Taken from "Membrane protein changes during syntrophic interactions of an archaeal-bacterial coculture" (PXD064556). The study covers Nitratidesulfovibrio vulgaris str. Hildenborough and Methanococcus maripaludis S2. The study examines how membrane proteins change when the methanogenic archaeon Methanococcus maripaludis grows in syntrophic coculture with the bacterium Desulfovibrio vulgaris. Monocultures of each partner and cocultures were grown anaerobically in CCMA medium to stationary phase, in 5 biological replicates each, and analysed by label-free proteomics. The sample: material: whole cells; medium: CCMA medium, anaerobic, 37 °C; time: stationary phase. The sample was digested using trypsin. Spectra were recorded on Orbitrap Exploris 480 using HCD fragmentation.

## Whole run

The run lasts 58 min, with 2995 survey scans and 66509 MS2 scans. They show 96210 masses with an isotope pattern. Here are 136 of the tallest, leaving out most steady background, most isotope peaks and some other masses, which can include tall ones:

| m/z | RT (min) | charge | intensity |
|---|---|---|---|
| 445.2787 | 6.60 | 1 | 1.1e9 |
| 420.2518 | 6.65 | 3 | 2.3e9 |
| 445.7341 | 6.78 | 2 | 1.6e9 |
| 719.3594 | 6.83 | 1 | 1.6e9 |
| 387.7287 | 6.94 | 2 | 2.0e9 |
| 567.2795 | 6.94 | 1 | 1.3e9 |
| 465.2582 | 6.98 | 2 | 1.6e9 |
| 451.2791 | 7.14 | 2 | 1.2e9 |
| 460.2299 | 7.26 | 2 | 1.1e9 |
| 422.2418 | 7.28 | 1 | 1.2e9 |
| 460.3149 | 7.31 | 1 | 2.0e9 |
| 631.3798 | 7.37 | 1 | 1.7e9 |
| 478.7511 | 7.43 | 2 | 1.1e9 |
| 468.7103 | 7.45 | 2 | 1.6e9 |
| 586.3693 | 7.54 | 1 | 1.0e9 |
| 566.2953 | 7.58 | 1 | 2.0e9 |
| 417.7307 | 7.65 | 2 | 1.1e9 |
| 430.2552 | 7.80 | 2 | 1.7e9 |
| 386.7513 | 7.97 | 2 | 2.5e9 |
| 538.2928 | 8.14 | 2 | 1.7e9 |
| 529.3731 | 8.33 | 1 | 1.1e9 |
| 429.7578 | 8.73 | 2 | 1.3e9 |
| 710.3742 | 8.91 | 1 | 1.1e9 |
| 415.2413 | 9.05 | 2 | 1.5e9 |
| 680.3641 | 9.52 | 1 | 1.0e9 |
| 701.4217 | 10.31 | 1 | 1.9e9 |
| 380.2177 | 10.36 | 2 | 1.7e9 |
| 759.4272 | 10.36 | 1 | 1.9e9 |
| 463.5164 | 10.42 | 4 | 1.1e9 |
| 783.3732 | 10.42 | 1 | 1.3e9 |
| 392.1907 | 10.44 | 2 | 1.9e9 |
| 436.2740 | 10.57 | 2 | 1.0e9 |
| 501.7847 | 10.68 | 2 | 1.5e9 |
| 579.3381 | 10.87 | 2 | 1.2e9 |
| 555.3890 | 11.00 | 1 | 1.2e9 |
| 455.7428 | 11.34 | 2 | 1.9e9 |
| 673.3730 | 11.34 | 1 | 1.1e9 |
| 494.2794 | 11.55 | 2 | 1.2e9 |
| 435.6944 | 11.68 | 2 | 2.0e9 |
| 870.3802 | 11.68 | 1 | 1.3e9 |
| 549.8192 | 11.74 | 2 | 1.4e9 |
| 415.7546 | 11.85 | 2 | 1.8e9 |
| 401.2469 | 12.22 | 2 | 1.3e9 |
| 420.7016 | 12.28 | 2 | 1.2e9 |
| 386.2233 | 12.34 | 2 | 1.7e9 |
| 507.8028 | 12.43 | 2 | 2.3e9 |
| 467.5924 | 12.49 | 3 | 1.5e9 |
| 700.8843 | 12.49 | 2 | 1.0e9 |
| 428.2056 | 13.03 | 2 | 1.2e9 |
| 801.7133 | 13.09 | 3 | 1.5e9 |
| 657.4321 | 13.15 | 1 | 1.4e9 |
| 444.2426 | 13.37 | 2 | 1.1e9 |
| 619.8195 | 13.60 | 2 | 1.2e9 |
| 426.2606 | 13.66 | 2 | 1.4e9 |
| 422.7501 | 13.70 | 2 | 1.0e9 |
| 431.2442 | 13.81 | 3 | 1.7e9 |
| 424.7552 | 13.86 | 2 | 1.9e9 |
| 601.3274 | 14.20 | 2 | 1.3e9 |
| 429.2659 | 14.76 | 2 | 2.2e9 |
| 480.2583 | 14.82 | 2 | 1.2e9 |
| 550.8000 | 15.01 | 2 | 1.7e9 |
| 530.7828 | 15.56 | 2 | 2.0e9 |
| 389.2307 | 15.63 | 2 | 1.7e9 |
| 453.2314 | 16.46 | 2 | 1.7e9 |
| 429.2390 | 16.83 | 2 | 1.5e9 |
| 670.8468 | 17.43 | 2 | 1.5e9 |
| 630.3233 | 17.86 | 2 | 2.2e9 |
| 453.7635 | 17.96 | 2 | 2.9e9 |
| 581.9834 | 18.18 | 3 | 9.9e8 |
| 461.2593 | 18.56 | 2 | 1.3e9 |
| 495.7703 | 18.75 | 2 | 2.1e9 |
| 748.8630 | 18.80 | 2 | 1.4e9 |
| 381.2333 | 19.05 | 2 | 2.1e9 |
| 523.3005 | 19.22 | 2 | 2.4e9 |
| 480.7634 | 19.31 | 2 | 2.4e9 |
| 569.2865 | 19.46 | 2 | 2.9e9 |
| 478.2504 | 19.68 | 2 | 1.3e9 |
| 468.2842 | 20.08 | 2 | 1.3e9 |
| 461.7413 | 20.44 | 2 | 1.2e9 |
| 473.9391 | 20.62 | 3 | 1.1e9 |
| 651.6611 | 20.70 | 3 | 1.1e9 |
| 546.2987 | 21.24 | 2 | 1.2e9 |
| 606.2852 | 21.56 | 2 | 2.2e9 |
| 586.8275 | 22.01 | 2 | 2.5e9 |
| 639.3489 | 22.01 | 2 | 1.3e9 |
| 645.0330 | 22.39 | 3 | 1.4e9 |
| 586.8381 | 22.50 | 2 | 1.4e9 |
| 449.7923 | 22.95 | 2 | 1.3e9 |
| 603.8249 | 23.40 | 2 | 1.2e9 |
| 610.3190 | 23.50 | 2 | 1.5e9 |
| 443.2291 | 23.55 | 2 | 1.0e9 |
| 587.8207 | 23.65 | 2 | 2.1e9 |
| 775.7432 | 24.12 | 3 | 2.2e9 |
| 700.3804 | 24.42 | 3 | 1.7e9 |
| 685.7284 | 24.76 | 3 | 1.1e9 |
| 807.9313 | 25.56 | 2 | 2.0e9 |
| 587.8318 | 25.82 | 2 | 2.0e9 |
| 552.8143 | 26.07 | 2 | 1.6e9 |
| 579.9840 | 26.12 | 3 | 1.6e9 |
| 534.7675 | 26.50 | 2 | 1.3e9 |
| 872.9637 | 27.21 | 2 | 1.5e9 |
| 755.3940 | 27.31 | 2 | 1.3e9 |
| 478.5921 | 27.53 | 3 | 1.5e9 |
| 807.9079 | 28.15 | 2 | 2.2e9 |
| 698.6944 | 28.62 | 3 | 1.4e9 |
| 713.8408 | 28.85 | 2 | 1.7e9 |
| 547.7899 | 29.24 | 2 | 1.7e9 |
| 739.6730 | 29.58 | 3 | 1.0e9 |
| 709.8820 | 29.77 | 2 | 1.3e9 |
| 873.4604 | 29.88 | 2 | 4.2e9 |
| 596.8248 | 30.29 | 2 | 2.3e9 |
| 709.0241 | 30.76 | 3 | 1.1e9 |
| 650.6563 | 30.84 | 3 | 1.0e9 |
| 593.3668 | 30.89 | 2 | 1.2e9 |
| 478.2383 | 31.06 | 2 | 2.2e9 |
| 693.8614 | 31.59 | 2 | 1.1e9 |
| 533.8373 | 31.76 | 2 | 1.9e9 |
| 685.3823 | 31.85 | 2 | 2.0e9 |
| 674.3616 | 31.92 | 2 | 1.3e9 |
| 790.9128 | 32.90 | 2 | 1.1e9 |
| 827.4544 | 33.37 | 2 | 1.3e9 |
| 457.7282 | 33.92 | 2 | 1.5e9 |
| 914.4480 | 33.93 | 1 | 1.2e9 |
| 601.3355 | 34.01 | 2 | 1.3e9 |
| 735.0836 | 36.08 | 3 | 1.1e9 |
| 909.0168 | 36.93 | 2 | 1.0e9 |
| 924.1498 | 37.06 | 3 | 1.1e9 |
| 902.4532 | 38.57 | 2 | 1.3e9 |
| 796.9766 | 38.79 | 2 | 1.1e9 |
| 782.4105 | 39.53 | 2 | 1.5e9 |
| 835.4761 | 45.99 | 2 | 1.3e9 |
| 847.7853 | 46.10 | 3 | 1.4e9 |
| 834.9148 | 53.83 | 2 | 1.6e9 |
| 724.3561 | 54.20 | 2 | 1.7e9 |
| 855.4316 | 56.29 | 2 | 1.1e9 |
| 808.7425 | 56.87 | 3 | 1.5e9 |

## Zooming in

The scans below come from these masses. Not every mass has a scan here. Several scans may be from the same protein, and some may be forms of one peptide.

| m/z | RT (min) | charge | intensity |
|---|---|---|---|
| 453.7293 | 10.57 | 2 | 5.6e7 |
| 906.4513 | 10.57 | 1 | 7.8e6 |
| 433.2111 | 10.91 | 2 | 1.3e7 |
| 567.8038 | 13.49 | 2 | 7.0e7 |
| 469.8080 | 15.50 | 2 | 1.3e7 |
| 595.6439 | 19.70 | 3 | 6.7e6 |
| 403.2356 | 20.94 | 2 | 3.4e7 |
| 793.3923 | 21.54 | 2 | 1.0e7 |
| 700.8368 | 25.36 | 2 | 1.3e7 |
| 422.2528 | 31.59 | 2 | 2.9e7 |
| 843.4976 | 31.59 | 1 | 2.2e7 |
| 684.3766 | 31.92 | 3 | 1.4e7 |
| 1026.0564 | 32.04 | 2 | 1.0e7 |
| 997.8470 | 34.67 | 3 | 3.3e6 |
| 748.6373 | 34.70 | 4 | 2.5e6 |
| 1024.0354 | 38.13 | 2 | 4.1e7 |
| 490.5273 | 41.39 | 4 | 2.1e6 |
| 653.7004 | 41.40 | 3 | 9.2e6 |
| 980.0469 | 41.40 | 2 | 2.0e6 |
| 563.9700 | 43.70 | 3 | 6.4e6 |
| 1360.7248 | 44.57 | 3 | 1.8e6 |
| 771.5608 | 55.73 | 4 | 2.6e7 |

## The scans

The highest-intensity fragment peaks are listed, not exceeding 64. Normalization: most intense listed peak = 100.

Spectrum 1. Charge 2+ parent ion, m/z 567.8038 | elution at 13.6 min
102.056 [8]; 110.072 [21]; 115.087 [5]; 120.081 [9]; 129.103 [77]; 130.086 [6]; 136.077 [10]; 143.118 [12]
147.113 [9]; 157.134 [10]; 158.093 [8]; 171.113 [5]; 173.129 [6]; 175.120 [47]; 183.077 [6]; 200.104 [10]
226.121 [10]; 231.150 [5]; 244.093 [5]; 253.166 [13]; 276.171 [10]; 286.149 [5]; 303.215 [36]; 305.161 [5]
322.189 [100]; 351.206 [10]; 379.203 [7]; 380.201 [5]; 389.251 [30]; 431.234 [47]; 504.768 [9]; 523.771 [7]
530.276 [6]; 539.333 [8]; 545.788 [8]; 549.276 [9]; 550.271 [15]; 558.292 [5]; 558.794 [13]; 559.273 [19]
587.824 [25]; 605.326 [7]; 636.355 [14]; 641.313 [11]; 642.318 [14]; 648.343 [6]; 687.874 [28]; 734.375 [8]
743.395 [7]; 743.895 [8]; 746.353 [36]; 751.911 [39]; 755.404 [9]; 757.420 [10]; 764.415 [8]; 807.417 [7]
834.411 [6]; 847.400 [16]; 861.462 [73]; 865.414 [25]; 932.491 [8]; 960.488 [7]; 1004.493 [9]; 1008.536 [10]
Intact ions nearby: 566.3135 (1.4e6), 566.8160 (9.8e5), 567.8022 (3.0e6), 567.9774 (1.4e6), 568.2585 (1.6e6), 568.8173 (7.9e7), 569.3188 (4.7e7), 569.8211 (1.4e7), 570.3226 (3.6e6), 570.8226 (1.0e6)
Putative IDs:
1. IRMETDTIR, high
Protein: D-isomer specific 2-hydroxyacid dehydrogenase family protein (DVU_0339, Q72F75, Nitratidesulfovibrio vulgaris)
Identified fragments:
y1 175.12
b6 746.35
y3 389.25
y7 865.41
b7 847.40
b2-NH3 253.17
p-H2O++ 558.79
y8-NH3 1004.49
y1-NH3 158.09
Imm-E 102.06
y6 734.38
a8 932.49
y5 605.33
b8 960.49
b4 530.28

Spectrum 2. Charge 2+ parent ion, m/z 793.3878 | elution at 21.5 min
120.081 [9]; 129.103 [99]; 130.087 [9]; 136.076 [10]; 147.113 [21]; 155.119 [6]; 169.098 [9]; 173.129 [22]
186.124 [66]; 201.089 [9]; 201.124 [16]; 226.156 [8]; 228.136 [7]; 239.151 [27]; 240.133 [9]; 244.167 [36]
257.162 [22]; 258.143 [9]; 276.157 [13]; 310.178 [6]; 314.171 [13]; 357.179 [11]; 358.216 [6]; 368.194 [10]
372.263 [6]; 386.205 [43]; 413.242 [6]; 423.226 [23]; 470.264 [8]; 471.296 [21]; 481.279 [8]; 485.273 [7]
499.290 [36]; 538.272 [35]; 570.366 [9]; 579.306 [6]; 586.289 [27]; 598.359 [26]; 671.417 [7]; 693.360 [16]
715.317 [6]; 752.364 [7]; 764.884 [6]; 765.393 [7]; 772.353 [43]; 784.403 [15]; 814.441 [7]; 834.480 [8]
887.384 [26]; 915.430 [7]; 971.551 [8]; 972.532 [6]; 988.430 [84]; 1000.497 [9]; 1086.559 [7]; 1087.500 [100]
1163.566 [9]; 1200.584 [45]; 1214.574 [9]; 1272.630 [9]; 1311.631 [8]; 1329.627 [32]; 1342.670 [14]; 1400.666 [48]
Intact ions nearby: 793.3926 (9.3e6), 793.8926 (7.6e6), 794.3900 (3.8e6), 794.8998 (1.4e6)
Putative IDs:
1. GKAEIVTDGEYFEK, fairly high
Protein: Pyridoxamine 5'-phosphate oxidase N-terminal domain-containing protein (MMP0624, Q6LZK3, Methanococcus maripaludis)
Identified fragments:
y9 1087.50
y1-H2O 129.10
y8 988.43
b2 186.12
y12 1400.67
y10 1200.58
b4 386.21
y6 772.35
b5 499.29
y11 1329.63
y4 586.29
b3-H2O 239.15
y7 887.38
b6 598.36
y3 423.23
internal-VT-CO 173.13
b3 257.16
y1 147.11
a5 471.30
internal-VT 201.12
internal-AEI 314.17
y2 276.16
Imm-Y 136.08
b4-H2O 368.19
b11 1163.57
a6 570.37
y2-H2O 258.14
b10 1000.50
b2-NH3 169.10
Imm-F 120.08
b3-NH3 240.13
internal-AE 201.09
y1-NH3 130.09
b5-H2O 481.28
b8 814.44
internal-AEIV 413.24
y13++ 764.88

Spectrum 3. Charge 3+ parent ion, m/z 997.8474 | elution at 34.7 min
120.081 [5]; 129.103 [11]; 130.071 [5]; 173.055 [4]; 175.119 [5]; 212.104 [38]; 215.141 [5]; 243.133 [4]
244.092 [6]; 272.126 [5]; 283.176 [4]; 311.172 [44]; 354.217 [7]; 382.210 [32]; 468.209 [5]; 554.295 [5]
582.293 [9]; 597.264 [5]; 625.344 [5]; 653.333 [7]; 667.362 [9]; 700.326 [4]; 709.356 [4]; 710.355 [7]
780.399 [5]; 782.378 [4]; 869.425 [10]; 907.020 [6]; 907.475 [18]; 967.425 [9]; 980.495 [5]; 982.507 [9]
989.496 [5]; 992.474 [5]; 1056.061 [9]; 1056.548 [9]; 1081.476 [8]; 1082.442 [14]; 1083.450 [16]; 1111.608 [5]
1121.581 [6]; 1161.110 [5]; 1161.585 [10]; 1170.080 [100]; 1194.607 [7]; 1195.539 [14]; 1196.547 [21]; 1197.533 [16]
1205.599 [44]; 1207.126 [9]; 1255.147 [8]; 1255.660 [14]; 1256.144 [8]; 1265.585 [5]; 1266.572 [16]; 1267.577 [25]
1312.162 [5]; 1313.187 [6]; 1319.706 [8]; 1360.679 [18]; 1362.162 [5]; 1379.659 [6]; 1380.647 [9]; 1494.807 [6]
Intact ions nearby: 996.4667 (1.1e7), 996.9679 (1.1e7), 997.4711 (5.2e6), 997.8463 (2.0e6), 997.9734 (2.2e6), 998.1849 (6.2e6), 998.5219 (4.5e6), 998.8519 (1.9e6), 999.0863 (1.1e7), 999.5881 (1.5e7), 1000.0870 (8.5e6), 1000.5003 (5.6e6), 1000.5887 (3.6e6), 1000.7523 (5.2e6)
Putative IDs:
1. DGVPNVAPMGANQFVGDKLVISDNFMKK, fairly high
Protein: Pyridoxamine 5'-phosphate oxidase N-terminal domain-containing protein (MMP0624, Q6LZK3, Methanococcus maripaludis)
Identified fragments:
y21++ 1170.08
y22++ 1205.60
internal-VPN 311.17
internal-PNVA 382.21
y25++ 1360.68
y25+++ 907.48
y23++ isotope 1255.66
y1-H2O 129.10
y7 869.43
y21-NH3++ 1161.59
b14-H2O 1380.65
y8 982.51
b6 582.29
y19++ 1056.06
y5 667.36
y23++ 1255.15
b7 653.33
y20++ 1121.58
y13 1494.81
y24++ 1312.16
a6 554.30
Imm-F 120.08
b3 272.13
y21-H2O++ 1161.11
b2 173.06
y6 782.38

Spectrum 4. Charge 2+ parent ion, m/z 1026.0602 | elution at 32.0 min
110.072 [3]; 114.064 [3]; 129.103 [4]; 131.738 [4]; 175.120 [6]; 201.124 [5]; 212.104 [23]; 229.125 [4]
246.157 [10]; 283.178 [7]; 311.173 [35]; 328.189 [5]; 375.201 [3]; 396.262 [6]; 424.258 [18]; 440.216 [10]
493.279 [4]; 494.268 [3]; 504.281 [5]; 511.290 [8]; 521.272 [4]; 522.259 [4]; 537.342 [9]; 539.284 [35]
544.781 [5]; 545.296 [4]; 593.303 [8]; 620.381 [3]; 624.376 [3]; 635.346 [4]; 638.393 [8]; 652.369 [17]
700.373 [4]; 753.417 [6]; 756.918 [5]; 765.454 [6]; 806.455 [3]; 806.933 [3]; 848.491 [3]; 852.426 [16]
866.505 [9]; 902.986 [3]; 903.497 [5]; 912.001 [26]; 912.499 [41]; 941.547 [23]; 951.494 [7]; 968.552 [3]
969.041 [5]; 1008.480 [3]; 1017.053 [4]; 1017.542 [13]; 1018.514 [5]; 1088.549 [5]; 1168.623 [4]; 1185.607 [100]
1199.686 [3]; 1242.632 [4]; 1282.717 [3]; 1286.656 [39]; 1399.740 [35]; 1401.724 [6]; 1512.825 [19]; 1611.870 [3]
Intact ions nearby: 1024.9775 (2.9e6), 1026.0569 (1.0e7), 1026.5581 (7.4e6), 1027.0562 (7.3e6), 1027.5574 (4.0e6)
Putative IDs:
1. DLPNVILTPHVGSYAVEAR, high
Protein: D-isomer specific 2-hydroxyacid dehydrogenase family protein (DVU_0339, Q72F75, Nitratidesulfovibrio vulgaris)
Identified fragments:
y11 1185.61
y17++ isotope 912.50
y12 1286.66
y13 1399.74
internal-PNV 311.17
b5 539.28
y17++ 912.00
internal-PN 212.10
y14 1512.83
internal-LPNV 424.26
b6 652.37
y8 852.43
p-NH3++ 1017.54
b4 440.22
y2 246.16
internal-PNVIL 537.34
b8 866.51
y11++ 593.30
a5 511.29
internal-PNVILT 638.39
y9 951.49
b7 765.45
y1 175.12
y14++ 756.92
a2 201.12
y10 1088.55
y10++ 544.78
b5-NH3 522.26
y13++ 700.37
p-H2O++ 1017.05
b6-NH3 635.35
b5-H2O 521.27
y17-H2O++ 902.99
y15++ 806.46
a6 624.38
b8-H2O 848.49
y3 375.20
b11 1199.69
Imm-H 110.07

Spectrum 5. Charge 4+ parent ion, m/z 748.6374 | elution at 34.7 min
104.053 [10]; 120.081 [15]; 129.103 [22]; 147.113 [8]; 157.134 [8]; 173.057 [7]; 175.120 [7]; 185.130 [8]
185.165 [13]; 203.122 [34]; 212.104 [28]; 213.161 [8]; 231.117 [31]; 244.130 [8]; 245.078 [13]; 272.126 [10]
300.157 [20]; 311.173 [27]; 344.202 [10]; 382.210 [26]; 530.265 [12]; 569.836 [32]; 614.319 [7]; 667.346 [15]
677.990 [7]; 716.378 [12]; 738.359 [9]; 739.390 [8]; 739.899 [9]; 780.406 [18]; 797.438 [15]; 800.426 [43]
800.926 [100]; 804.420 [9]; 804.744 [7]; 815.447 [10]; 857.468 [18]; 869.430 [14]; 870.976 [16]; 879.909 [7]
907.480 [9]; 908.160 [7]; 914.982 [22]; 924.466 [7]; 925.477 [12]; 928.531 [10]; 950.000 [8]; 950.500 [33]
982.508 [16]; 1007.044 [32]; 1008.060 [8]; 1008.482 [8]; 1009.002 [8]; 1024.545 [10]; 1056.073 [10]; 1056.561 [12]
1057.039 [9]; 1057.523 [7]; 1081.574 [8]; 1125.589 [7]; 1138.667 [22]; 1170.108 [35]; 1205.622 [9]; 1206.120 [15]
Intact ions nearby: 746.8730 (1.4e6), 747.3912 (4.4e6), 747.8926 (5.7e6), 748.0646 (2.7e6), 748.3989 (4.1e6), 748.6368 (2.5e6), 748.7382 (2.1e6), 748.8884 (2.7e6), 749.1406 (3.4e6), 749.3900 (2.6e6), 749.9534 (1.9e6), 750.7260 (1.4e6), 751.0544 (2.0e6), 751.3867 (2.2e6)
The same neutral mass as scan 3, at another charge and at about the same time. Shared peaks include that scan's b2, b3, y7, y8, y22++ and y25+++.
Putative IDs:
1. DGVPNVAPMGANQFVGDKLVISDNFMKK, fairly high
Protein: Pyridoxamine 5'-phosphate oxidase N-terminal domain-containing protein (MMP0624, Q6LZK3, Methanococcus maripaludis)
Identified fragments:
y21++ 1170.11
internal-VPN 311.17
internal-PNVA 382.21
y1-H2O 129.10
y21+++ 780.41
y8 982.51
y15++ 870.98
y14++ 797.44
Imm-F 120.08
y22++ isotope 1206.12
y7 869.43
Imm-M 104.05
b3 272.13
y25+++ 907.48
y13-NH3++ isotope 739.90
y22++ 1205.62
y9 1081.57
y1 147.11
y13-NH3++ 739.39
a3 244.13
b2 173.06

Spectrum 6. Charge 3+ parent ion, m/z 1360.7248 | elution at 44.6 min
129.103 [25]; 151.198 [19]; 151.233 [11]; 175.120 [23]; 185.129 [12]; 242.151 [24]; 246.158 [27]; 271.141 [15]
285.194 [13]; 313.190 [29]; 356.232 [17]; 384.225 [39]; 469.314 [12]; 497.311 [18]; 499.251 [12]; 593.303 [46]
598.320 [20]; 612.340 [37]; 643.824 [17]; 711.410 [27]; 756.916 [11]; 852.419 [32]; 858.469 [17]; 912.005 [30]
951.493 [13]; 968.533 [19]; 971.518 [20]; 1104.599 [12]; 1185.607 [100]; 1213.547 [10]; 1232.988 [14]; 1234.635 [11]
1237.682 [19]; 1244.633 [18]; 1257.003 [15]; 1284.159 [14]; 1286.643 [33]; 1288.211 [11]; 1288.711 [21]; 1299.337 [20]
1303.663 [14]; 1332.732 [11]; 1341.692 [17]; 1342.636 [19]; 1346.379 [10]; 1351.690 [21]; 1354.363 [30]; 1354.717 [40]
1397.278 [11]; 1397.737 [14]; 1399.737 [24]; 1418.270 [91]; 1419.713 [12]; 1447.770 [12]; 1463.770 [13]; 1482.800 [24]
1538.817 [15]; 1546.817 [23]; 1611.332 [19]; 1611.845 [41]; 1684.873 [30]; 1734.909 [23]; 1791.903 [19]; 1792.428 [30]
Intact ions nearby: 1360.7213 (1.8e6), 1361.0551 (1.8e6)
Putative IDs:
1. LAGAALDVFEQEPYTGPLRDLPNVILTPHVGSYAVEAR isolated at M+1, high
Protein: D-isomer specific 2-hydroxyacid dehydrogenase family protein (DVU_0339, Q72F75, Nitratidesulfovibrio vulgaris)
Identified fragments:
y11 1185.61
y26++ 1418.27
y11++ 593.30
y29++ isotope 1611.85
p-NH3+++ 1354.72
b5 384.23
b7 612.34
y12 1286.64
y8 852.42
y30++ 1684.87
p-H2O+++ 1354.36
y17++ 912.01
b4 313.19
y2 246.16
b8 711.41
y27++ 1482.80
b3 242.15
y13 1399.74
y28++ 1546.82
y1 175.12
y24++ isotope 1288.71
y32++ 1791.90
y29++ 1611.33
y23++ 1237.68
y18++ 968.53
b6 497.31
b12 1244.63
b13 1341.69
y12++ 643.82
b9 858.47
a5 356.23
internal-AGAA 271.14
b24++ 1284.16
y9 951.49
a4 285.19
b27++ 1447.77
a6 469.31
b2 185.13
y14++ 756.92
y24++ 1288.21
b23++ 1234.64

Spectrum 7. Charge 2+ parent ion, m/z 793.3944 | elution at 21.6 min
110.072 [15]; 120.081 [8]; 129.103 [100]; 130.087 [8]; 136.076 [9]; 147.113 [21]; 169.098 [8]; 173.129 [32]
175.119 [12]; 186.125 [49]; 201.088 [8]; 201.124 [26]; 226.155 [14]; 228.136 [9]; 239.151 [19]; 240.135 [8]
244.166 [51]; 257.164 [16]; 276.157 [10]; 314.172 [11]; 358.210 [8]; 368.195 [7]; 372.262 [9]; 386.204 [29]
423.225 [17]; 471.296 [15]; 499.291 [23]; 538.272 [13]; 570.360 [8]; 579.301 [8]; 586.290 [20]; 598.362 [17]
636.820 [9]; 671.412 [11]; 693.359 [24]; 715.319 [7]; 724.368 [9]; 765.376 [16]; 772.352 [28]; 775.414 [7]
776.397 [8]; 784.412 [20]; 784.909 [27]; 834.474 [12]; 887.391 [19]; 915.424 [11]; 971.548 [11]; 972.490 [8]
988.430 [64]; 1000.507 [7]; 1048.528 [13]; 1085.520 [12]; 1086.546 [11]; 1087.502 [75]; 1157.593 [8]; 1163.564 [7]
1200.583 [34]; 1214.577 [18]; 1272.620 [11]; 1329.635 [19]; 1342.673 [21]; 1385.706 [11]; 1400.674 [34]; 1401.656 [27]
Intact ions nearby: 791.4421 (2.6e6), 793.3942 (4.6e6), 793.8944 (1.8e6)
The same precursor as scan 2 and at about the same time. Shared peaks include that scan's y4, y6, y7, y8, y9, y10, y11 and y12.
Putative IDs:
1. GKAEIVTDGEYFEK, high
Protein: Pyridoxamine 5'-phosphate oxidase N-terminal domain-containing protein (MMP0624, Q6LZK3, Methanococcus maripaludis)
Identified fragments:
y1-H2O 129.10
y9 1087.50
y8 988.43
b2 186.13
y10 1200.58
y12 1400.67
internal-VT-CO 173.13
b4 386.20
y6 772.35
internal-VT 201.12
b5 499.29
y1 147.11
y4 586.29
b3-H2O 239.15
y11 1329.64
y7 887.39
b6 598.36
y3 423.23
b3 257.16
a5 471.30
internal-AEI 314.17
y2 276.16
Imm-Y 136.08
b3-NH3 240.14
Imm-F 120.08
a6 570.36
internal-AE 201.09
b2-NH3 169.10
y1-NH3 130.09
a4 358.21
b4-H2O 368.20
b10 1000.51
b11 1163.56

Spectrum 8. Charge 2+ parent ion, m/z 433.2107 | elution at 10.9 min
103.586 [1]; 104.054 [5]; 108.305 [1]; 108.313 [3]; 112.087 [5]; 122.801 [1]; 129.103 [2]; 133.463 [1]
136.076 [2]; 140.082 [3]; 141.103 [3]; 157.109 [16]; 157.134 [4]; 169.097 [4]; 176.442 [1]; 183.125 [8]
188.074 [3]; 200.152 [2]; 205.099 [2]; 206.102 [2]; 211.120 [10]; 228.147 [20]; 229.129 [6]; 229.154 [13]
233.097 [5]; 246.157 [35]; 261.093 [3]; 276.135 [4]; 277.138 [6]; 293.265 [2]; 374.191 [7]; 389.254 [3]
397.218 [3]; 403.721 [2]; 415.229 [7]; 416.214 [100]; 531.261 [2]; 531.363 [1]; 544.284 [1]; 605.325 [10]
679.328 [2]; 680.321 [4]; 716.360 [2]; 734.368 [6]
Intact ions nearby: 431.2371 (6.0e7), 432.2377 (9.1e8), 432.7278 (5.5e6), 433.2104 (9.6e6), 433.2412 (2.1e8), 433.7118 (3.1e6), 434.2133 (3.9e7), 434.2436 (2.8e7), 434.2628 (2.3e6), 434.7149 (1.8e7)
Putative IDs:
1. METDTIR, very low
Protein: D-isomer specific 2-hydroxyacid dehydrogenase family protein (DVU_0339, Q72F75, Nitratidesulfovibrio vulgaris), if the peptide is right
Identified fragments:
y1-H2O 157.11
y5 605.33
y6 734.37
Imm-R-NH3 112.09
a2 233.10
Imm-M 104.05
y3 389.25
b2 261.09
y6-H2O 716.36

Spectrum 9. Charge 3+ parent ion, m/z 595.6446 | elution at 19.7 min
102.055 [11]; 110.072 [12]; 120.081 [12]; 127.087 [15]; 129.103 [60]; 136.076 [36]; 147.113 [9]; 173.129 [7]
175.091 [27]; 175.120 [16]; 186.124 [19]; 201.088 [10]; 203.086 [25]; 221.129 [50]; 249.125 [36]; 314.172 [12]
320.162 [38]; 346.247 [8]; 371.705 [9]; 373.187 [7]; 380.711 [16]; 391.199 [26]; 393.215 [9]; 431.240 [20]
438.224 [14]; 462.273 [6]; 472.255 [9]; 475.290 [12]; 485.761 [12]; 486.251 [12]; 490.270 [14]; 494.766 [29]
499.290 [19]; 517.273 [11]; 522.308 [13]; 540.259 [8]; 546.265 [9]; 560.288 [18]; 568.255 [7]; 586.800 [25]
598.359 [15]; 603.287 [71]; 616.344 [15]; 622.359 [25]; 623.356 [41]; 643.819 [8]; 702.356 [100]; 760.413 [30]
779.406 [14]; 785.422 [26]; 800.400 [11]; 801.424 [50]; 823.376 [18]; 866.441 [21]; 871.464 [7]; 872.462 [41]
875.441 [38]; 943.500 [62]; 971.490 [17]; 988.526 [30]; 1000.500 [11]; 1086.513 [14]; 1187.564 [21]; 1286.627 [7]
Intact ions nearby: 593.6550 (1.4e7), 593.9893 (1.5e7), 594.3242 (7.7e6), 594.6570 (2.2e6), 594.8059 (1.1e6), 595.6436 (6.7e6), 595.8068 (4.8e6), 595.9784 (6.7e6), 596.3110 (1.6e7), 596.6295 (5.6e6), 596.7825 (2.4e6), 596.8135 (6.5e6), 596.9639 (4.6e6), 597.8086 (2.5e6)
Against scan 7, the neutral mass is about 199.14 Da heavier. Shared peaks include that scan's b2, b5, b6, b10 and y1. Shifted by that mass: scan 7's y2 to 475.29 (y4 here), y3 to 622.36 (y5 here), y4 to 785.42 (y6 here), y6 to 971.49 (y8 here), y7 to 1086.51 (y9 here).
Putative IDs:
1. GKAEIVTDGEYFEKAK, high
Protein: Pyridoxamine 5'-phosphate oxidase N-terminal domain-containing protein (MMP0624, Q6LZK3, Methanococcus maripaludis)
Identified fragments:
y1-H2O 129.10
Imm-Y 136.08
y6 785.42
y5 622.36
y10 1187.56
b2 186.12
b5 499.29
y8 971.49
b6 598.36
y9 1086.51
y4 475.29
y8++ 486.25
internal-AEI 314.17
Imm-F 120.08
y14++ 800.40
b10 1000.50
Imm-E 102.06
y6++ 393.22
y1 147.11
y3 346.25
y11++ 643.82
b9 871.46
y11 1286.63
Probable co-eluting peptide: AMLDHTALYR, 2+, precursor 595.81. Ions: y1 175.12, b2 203.09, y4 522.31, b5 568.26, y5 623.36, y6 760.41, y7 875.44, y8 988.53

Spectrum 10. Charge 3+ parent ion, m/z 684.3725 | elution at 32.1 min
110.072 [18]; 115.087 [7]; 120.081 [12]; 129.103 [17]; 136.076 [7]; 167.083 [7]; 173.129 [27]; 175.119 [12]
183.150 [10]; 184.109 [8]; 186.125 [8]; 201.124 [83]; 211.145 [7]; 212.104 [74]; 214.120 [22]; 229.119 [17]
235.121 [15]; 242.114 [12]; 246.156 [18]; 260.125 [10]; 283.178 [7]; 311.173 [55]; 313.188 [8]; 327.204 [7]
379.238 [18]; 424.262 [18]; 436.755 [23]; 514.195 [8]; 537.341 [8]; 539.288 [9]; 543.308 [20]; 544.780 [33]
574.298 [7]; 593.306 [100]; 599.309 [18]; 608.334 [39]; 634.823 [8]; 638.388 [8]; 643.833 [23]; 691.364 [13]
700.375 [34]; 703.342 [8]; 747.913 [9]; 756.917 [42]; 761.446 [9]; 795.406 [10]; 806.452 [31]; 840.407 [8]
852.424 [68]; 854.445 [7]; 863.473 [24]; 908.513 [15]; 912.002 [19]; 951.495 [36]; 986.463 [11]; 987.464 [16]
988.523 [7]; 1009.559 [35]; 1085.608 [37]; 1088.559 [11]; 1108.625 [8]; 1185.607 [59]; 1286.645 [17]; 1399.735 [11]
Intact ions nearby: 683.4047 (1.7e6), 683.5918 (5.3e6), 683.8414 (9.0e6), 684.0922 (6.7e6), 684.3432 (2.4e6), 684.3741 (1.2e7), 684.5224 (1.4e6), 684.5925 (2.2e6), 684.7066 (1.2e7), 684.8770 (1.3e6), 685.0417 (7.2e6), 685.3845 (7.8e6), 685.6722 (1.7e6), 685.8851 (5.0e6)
Same neutral mass as scan 4, in a different charge state and at about the same time. The peaks in common include scan 4's y11, y11++, y12, y13, y13++, y14++, y15++ and y17++.
Putative IDs:
1. DLPNVILTPHVGSYAVEAR, high
Protein: D-isomer specific 2-hydroxyacid dehydrogenase family protein (DVU_0339, Q72F75, Nitratidesulfovibrio vulgaris)
Identified fragments:
y11++ 593.31
a2 201.12
internal-PN 212.10
y8 852.42
y11 1185.61
internal-PNV 311.17
y14++ 756.92
y17+++ 608.33
y9 951.50
y13++ 700.38
y10++ 544.78
y15++ 806.45
y16++ 863.47
y12++ 643.83
internal-NV 214.12
y17++ 912.00
Imm-H 110.07
y2 246.16
y12 1286.65
b2 229.12
internal-PH 235.12
y13-H2O++ 691.36
y1 175.12
y10 1088.56
y13 1399.74
y7 795.41
internal-LP-CO 183.15
b5 539.29
y14-H2O++ 747.91
internal-PN-CO 184.11
internal-NV-CO 186.13
internal-PNVIL 537.34
internal-PNVILT 638.39
y12-H2O++ 634.82
internal-NVI 327.20
internal-LP 211.15
Imm-Y 136.08
Probable co-eluting peptide: TGTVTFDITTAIK, 2+, precursor 684.38. Ions: b3 260.13, y7 761.45, y8 908.51, y9 1009.56, y10 1108.63

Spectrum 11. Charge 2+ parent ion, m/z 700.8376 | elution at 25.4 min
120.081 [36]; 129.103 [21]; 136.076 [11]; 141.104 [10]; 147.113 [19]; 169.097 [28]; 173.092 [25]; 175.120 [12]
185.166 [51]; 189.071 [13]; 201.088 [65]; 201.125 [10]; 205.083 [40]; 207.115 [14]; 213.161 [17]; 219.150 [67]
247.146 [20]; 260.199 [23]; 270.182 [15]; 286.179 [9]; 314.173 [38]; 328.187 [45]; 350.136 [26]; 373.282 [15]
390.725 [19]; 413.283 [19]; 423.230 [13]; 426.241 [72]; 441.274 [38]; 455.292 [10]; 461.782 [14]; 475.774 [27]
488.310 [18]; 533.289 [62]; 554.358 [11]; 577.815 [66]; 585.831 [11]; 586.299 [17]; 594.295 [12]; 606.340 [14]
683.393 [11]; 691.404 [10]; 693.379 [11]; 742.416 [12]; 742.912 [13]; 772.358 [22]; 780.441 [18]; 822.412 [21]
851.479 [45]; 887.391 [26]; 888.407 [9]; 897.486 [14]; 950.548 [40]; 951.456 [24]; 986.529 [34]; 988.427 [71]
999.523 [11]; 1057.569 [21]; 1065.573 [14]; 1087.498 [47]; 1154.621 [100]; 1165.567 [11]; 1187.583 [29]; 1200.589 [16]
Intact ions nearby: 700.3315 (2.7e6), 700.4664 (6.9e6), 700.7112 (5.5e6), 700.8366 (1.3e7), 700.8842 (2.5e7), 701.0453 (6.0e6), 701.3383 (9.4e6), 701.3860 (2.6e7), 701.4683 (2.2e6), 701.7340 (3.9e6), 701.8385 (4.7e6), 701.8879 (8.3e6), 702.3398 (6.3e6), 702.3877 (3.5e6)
Relative to scan 2, the neutral mass is about 185.10 Da lighter. The peaks in common include scan 2's y1, y3, y4, y6, y7, y8, y9 and y10.
Putative IDs:
1. AEIVTDGEYFEK, high
Protein: Pyridoxamine 5'-phosphate oxidase N-terminal domain-containing protein (MMP0624, Q6LZK3, Methanococcus maripaludis)
Identified fragments:
y8 988.43
b2 201.09
y9 1087.50
b3 314.17
Imm-F 120.08
y7 887.39
a2 173.09
y6 772.36
y1-H2O 129.10
y1 147.11
y4 586.30
y10 1200.59
y3 423.23
Imm-Y 136.08
a3 286.18
Probable co-eluting peptide: AYDVESEGGVAFR, 2+, precursor 700.33. Ions: y1 175.12, b3 350.14, y6 606.34, y8 822.41, y9 951.46

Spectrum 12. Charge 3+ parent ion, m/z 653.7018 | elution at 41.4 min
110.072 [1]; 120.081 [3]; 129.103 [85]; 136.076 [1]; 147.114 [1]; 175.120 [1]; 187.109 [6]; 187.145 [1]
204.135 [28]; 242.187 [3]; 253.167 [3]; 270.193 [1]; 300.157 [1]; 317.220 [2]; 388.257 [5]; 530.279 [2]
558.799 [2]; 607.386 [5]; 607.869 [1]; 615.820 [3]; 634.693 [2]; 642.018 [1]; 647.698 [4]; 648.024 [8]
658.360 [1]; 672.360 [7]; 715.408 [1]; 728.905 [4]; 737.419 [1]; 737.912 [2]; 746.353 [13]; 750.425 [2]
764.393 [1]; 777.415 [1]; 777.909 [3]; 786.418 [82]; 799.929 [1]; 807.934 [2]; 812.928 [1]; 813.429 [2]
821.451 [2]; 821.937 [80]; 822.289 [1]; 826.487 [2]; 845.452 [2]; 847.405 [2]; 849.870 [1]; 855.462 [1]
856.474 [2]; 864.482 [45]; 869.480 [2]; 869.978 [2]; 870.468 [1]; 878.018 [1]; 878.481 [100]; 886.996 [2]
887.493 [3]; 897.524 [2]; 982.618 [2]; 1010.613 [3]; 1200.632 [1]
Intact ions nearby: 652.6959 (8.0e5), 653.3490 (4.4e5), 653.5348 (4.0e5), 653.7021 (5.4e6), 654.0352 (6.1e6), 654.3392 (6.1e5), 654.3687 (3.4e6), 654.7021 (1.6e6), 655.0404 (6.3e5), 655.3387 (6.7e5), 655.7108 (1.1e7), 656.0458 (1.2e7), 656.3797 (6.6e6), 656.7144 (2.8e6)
Compared with scan 1, this peptide measures about 824.49 Da heavier. Shared peaks include that scan's b4, b6 and b7.
Putative IDs:
1. IRMETDTIRNLLDALKG, high
Protein: D-isomer specific 2-hydroxyacid dehydrogenase family protein (DVU_0339, Q72F75, Nitratidesulfovibrio vulgaris)
Identified fragments:
b15++ 878.48
b13++ 786.42
b14++ 821.94
y2 204.14
b6 746.35
p-NH3+++ 648.02
b11++ 672.36
y2-NH3 187.11
y4 388.26
b12++ 728.91
p-H2O+++ 647.70
internal-LK 242.19
b13-NH3++ 777.91
b2-NH3 253.17
b10++ 615.82
b4 530.28
y3 317.22
b15-H2O++ isotope 869.98
b14-NH3++ 813.43
b9++ 558.80
b7 847.41
y15++ 845.45
b15-H2O++ 869.48
y13++ 715.41
b13-H2O++ 777.42
b14-H2O++ 812.93
b2 270.19
internal-LDA 300.16

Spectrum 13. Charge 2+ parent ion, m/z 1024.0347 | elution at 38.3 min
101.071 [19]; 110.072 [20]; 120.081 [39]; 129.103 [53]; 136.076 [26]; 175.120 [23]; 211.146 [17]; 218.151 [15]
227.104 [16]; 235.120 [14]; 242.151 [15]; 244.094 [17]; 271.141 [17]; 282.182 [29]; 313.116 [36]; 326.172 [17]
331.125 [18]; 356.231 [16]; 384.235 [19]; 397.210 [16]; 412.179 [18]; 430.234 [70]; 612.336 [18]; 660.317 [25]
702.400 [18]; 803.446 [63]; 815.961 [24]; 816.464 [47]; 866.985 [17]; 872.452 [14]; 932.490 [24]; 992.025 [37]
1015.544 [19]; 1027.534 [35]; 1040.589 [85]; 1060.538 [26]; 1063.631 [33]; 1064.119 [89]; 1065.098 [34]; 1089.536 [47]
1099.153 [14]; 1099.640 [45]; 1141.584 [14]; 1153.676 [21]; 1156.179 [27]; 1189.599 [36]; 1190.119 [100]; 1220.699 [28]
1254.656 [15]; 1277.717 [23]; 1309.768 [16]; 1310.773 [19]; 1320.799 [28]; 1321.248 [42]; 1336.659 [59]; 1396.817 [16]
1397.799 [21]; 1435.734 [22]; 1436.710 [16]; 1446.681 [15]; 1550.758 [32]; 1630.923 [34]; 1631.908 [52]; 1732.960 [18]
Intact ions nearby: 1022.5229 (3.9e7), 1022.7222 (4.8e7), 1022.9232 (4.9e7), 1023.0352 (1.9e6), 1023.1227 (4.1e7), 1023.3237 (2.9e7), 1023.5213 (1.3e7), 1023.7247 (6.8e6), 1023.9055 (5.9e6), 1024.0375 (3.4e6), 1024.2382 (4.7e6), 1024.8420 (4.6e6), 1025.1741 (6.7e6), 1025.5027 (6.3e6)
Putative IDs:
1. LAGAALDVFEQEPYTGPLR, high
Protein: D-isomer specific 2-hydroxyacid dehydrogenase family protein (DVU_0339, Q72F75, Nitratidesulfovibrio vulgaris)
Identified fragments:
y7 803.45
y11 1336.66
Imm-F 120.08
y10 1189.60
y13 1550.76
Imm-Y 136.08
y11-NH3++ 660.32
y8 932.49
y1 175.12
y12 1435.73
Imm-Q 101.07
b7 612.34
internal-AGAA 271.14
b3 242.15

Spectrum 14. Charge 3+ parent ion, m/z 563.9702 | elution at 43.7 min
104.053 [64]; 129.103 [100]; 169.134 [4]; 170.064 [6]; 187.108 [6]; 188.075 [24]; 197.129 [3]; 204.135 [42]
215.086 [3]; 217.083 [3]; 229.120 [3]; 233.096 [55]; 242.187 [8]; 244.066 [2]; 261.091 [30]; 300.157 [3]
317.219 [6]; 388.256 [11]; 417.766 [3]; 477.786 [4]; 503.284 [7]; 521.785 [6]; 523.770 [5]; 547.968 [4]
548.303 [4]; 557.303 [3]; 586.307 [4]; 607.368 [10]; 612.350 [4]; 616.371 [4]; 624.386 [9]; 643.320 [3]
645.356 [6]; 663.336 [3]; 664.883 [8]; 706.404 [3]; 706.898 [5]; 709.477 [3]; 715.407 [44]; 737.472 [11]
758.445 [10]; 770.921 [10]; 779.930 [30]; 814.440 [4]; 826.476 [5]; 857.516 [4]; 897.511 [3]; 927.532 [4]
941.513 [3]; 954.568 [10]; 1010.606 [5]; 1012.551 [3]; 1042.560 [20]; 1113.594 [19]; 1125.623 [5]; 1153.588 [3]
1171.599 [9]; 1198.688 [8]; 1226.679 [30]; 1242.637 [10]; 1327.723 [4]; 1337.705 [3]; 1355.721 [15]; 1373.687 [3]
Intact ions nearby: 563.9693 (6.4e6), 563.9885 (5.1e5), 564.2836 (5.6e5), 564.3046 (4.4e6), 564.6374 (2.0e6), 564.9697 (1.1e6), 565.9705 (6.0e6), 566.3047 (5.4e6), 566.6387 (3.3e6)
Against scan 12, this peptide measures about 269.19 Da lighter. Recurring here: scan 12's y2, y3, y4 and y13++. Shifted by that mass: scan 12's b4 to 261.09 (b2 here).
Putative IDs:
1. METDTIRNLLDALKG, high
Protein: D-isomer specific 2-hydroxyacid dehydrogenase family protein (DVU_0339, Q72F75, Nitratidesulfovibrio vulgaris)
Identified fragments:
Imm-M 104.05
a2 233.10
y13++ 715.41
y2 204.14
b2 261.09
y14++ 779.93
y4 388.26
y14-H2O++ 770.92
y11++ 607.37
internal-LK 242.19
y12++ 664.88
y5 503.28
y2-NH3 187.11
y3 317.22
y13-NH3++ 706.90
y8-NH3 826.48
y6 616.37
internal-LDA 300.16
b12 1373.69
y13-H2O++ 706.40
internal-TD 217.08
internal-LD 229.12
Probable co-eluting peptide: TGRLPVLPVLDLIER, 3+, precursor 564.35. Ions: b6 624.39, y5 645.36, b7 737.47, y6 758.45, y7 857.52, y8 954.57

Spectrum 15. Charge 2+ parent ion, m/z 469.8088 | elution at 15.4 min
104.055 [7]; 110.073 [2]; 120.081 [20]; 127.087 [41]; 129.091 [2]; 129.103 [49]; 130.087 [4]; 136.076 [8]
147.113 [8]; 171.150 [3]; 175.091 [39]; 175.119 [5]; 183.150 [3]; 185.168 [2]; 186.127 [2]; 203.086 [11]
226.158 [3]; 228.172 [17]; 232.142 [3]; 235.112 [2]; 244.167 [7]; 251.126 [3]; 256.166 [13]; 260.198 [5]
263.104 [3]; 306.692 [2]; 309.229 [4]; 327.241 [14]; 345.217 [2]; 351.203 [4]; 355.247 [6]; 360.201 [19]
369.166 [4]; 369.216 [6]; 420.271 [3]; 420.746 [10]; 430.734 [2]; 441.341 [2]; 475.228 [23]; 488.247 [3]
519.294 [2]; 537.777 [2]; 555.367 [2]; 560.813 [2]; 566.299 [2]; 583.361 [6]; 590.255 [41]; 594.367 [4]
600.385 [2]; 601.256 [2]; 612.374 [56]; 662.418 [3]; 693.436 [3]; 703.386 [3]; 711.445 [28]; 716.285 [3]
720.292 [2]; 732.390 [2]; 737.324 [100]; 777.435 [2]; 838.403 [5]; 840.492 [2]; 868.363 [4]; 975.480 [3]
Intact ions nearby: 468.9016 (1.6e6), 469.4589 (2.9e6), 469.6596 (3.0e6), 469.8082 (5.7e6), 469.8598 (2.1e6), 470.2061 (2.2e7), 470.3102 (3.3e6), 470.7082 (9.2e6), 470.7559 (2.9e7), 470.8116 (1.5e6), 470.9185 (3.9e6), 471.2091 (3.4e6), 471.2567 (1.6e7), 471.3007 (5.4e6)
Putative IDs:
1. VKVPGLTPK, high
Protein: Pyridoxamine 5'-phosphate oxidase N-terminal domain-containing protein (MMP0624, Q6LZK3, Methanococcus maripaludis)
Identified fragments:
y6 612.37
y1-H2O 129.10
y7 711.45
b2 228.17
b3 327.24
y1 147.11
y2 244.17
internal-PGLT 369.22
b3-H2O 309.23
y6-H2O 594.37
y1-NH3 130.09
y8++ 420.27
y7-H2O 693.44
y2-H2O 226.16
y3 345.22
y6++ 306.69
Probable co-eluting peptide: AMFDDQGR, 2+, precursor 470.21. Ions: y1 175.12, b2 203.09, y2 232.14, y3 360.20, y4 475.23, y5 590.26, y6 737.32, y7 868.36

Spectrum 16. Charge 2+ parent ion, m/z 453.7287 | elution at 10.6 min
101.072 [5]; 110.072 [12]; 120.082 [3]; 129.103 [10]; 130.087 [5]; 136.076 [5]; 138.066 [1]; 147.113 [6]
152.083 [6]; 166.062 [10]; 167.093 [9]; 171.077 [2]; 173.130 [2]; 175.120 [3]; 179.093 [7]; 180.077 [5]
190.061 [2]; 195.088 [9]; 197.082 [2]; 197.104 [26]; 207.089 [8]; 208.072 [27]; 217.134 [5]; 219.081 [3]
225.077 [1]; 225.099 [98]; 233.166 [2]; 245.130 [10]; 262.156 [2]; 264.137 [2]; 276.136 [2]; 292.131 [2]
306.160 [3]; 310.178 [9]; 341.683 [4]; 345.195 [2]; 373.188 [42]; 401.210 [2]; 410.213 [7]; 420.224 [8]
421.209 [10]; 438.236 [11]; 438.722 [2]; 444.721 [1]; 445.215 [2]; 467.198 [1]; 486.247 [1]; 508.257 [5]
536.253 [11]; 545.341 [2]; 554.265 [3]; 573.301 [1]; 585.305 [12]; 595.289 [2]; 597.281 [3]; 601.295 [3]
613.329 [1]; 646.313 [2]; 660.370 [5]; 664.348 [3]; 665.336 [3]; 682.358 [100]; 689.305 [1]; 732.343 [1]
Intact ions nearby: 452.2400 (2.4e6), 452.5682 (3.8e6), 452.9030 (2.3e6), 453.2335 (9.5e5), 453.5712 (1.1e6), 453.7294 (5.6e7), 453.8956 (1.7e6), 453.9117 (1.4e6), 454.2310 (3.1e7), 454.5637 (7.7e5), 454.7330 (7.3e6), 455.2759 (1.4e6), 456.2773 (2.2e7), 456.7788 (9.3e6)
Putative IDs:
1. SHPFQYK, high
Protein: Pyridoxamine 5'-phosphate oxidase N-terminal domain-containing protein (MMP0624, Q6LZK3, Methanococcus maripaludis)
Identified fragments:
y5 682.36
b2 225.10
internal-PFQ 373.19
a2 197.10
Imm-H 110.07
y4 585.31
y3 438.24
internal-PFQY 536.25
internal-PF 245.13
y1-H2O 129.10
y3-NH3 421.21
y2 310.18
y3-H2O 420.22
b2-H2O 207.09
y6++ 410.21
y1 147.11
Imm-Y 136.08
Imm-Q 101.07
internal-PF-CO 217.13
y1-NH3 130.09
y5++ 341.68
b5 597.28
y5-NH3 665.34
Imm-F 120.08
internal-FQ 276.14
internal-QY 292.13
p-NH3++ 445.22
internal-QY-CO 264.14
p-H2O++ 444.72

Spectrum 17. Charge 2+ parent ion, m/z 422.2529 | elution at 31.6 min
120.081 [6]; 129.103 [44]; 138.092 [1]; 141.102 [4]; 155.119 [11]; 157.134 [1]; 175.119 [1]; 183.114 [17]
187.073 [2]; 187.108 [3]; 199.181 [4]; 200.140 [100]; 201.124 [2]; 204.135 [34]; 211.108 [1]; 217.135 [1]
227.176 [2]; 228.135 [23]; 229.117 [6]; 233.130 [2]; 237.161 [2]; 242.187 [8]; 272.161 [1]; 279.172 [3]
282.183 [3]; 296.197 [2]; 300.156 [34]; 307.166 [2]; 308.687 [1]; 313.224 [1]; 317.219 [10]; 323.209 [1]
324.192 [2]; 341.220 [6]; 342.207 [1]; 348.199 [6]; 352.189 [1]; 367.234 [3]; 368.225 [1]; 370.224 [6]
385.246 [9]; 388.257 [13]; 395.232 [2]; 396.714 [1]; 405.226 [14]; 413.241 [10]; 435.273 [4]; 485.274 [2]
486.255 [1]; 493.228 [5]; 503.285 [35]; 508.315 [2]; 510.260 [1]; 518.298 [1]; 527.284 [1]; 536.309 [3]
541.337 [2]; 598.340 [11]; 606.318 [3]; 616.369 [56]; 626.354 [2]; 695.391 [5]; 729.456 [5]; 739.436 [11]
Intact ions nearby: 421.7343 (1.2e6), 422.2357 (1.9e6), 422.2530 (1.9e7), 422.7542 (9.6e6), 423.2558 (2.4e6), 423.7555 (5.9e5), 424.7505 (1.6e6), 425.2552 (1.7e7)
Relative to scan 14, this peptide measures about 846.40 Da lighter. Recurring here: that scan's y2, y3, y4, y5 and y6. Shifted by that mass: scan 14's b12 to 527.28 (b5 here).
Putative IDs:
1. NLLDALKG, high
Protein: D-isomer specific 2-hydroxyacid dehydrogenase family protein (DVU_0339, Q72F75, Nitratidesulfovibrio vulgaris)
Identified fragments:
a2 200.14
y6 616.37
y5 503.29
y2 204.14
internal-LDA 300.16
b2 228.14
y4 388.26
internal-LLDA 413.24
y3 317.22
internal-LK 242.19
internal-LD 229.12
b3 341.22
y7 729.46
internal-LL-CO 199.18
y2-NH3 187.11
internal-DA 187.07
internal-LD-CO 201.12
b3-NH3 324.19
y5-H2O 485.27
internal-LL 227.18
y6++ 308.69
b2-NH3 211.11
a3 313.22
b3-H2O 323.21
y5-NH3 486.26
b5 527.28
b5-NH3 510.26

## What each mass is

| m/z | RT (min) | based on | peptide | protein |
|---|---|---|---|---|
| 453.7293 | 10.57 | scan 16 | SHPFQYK | Pyridoxamine 5'-phosphate oxidase N-terminal domain-containing protein (Q6LZK3) |
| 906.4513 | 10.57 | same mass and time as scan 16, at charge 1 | SHPFQYK | Pyridoxamine 5'-phosphate oxidase N-terminal domain-containing protein (Q6LZK3) |
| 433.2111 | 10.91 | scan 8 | METDTIR (only a guess) | D-isomer specific 2-hydroxyacid dehydrogenase family protein (Q72F75), if the peptide is right |
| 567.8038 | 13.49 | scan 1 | IRMETDTIR | D-isomer specific 2-hydroxyacid dehydrogenase family protein (Q72F75) |
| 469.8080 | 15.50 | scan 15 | VKVPGLTPK | Pyridoxamine 5'-phosphate oxidase N-terminal domain-containing protein (Q6LZK3) |
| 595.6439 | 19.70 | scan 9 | GKAEIVTDGEYFEKAK | Pyridoxamine 5'-phosphate oxidase N-terminal domain-containing protein (Q6LZK3) |
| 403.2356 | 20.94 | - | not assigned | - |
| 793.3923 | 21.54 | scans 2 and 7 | GKAEIVTDGEYFEK | Pyridoxamine 5'-phosphate oxidase N-terminal domain-containing protein (Q6LZK3) |
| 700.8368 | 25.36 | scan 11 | AEIVTDGEYFEK | Pyridoxamine 5'-phosphate oxidase N-terminal domain-containing protein (Q6LZK3) |
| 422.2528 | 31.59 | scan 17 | NLLDALKG | D-isomer specific 2-hydroxyacid dehydrogenase family protein (Q72F75) |
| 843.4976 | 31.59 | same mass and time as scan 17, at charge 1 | NLLDALKG | D-isomer specific 2-hydroxyacid dehydrogenase family protein (Q72F75) |
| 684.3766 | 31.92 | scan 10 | DLPNVILTPHVGSYAVEAR | D-isomer specific 2-hydroxyacid dehydrogenase family protein (Q72F75) |
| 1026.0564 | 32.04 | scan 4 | DLPNVILTPHVGSYAVEAR | D-isomer specific 2-hydroxyacid dehydrogenase family protein (Q72F75) |
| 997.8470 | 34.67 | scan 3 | DGVPNVAPMGANQFVGDKLVISDNFMKK | Pyridoxamine 5'-phosphate oxidase N-terminal domain-containing protein (Q6LZK3) |
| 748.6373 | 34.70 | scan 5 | DGVPNVAPMGANQFVGDKLVISDNFMKK | Pyridoxamine 5'-phosphate oxidase N-terminal domain-containing protein (Q6LZK3) |
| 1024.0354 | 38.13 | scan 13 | LAGAALDVFEQEPYTGPLR | D-isomer specific 2-hydroxyacid dehydrogenase family protein (Q72F75) |
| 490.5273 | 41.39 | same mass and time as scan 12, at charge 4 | IRMETDTIRNLLDALKG | D-isomer specific 2-hydroxyacid dehydrogenase family protein (Q72F75) |
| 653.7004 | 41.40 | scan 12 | IRMETDTIRNLLDALKG | D-isomer specific 2-hydroxyacid dehydrogenase family protein (Q72F75) |
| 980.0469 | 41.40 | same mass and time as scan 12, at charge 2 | IRMETDTIRNLLDALKG | D-isomer specific 2-hydroxyacid dehydrogenase family protein (Q72F75) |
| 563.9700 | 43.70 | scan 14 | METDTIRNLLDALKG | D-isomer specific 2-hydroxyacid dehydrogenase family protein (Q72F75) |
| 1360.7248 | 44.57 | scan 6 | LAGAALDVFEQEPYTGPLRDLPNVILTPHVGSYAVEAR isolated at M+1 | D-isomer specific 2-hydroxyacid dehydrogenase family protein (Q72F75) |
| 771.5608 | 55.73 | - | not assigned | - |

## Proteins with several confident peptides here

- Scans 1, 4, 6, 10, 12, 13, 14 and 17: 7 peptides of D-isomer specific 2-hydroxyacid dehydrogenase family protein (DVU_0339, Q72F75, Nitratidesulfovibrio vulgaris). These scans cover residues 247-301 of its 301 residues. Scan 8 may belong here too.
- Scans 2, 3, 5, 7, 9, 11, 15 and 16: 6 peptides of Pyridoxamine 5'-phosphate oxidase N-terminal domain-containing protein (MMP0624, Q6LZK3, Methanococcus maripaludis). These scans cover residues 24-51, 71-93 and 98-106 of its 133 residues.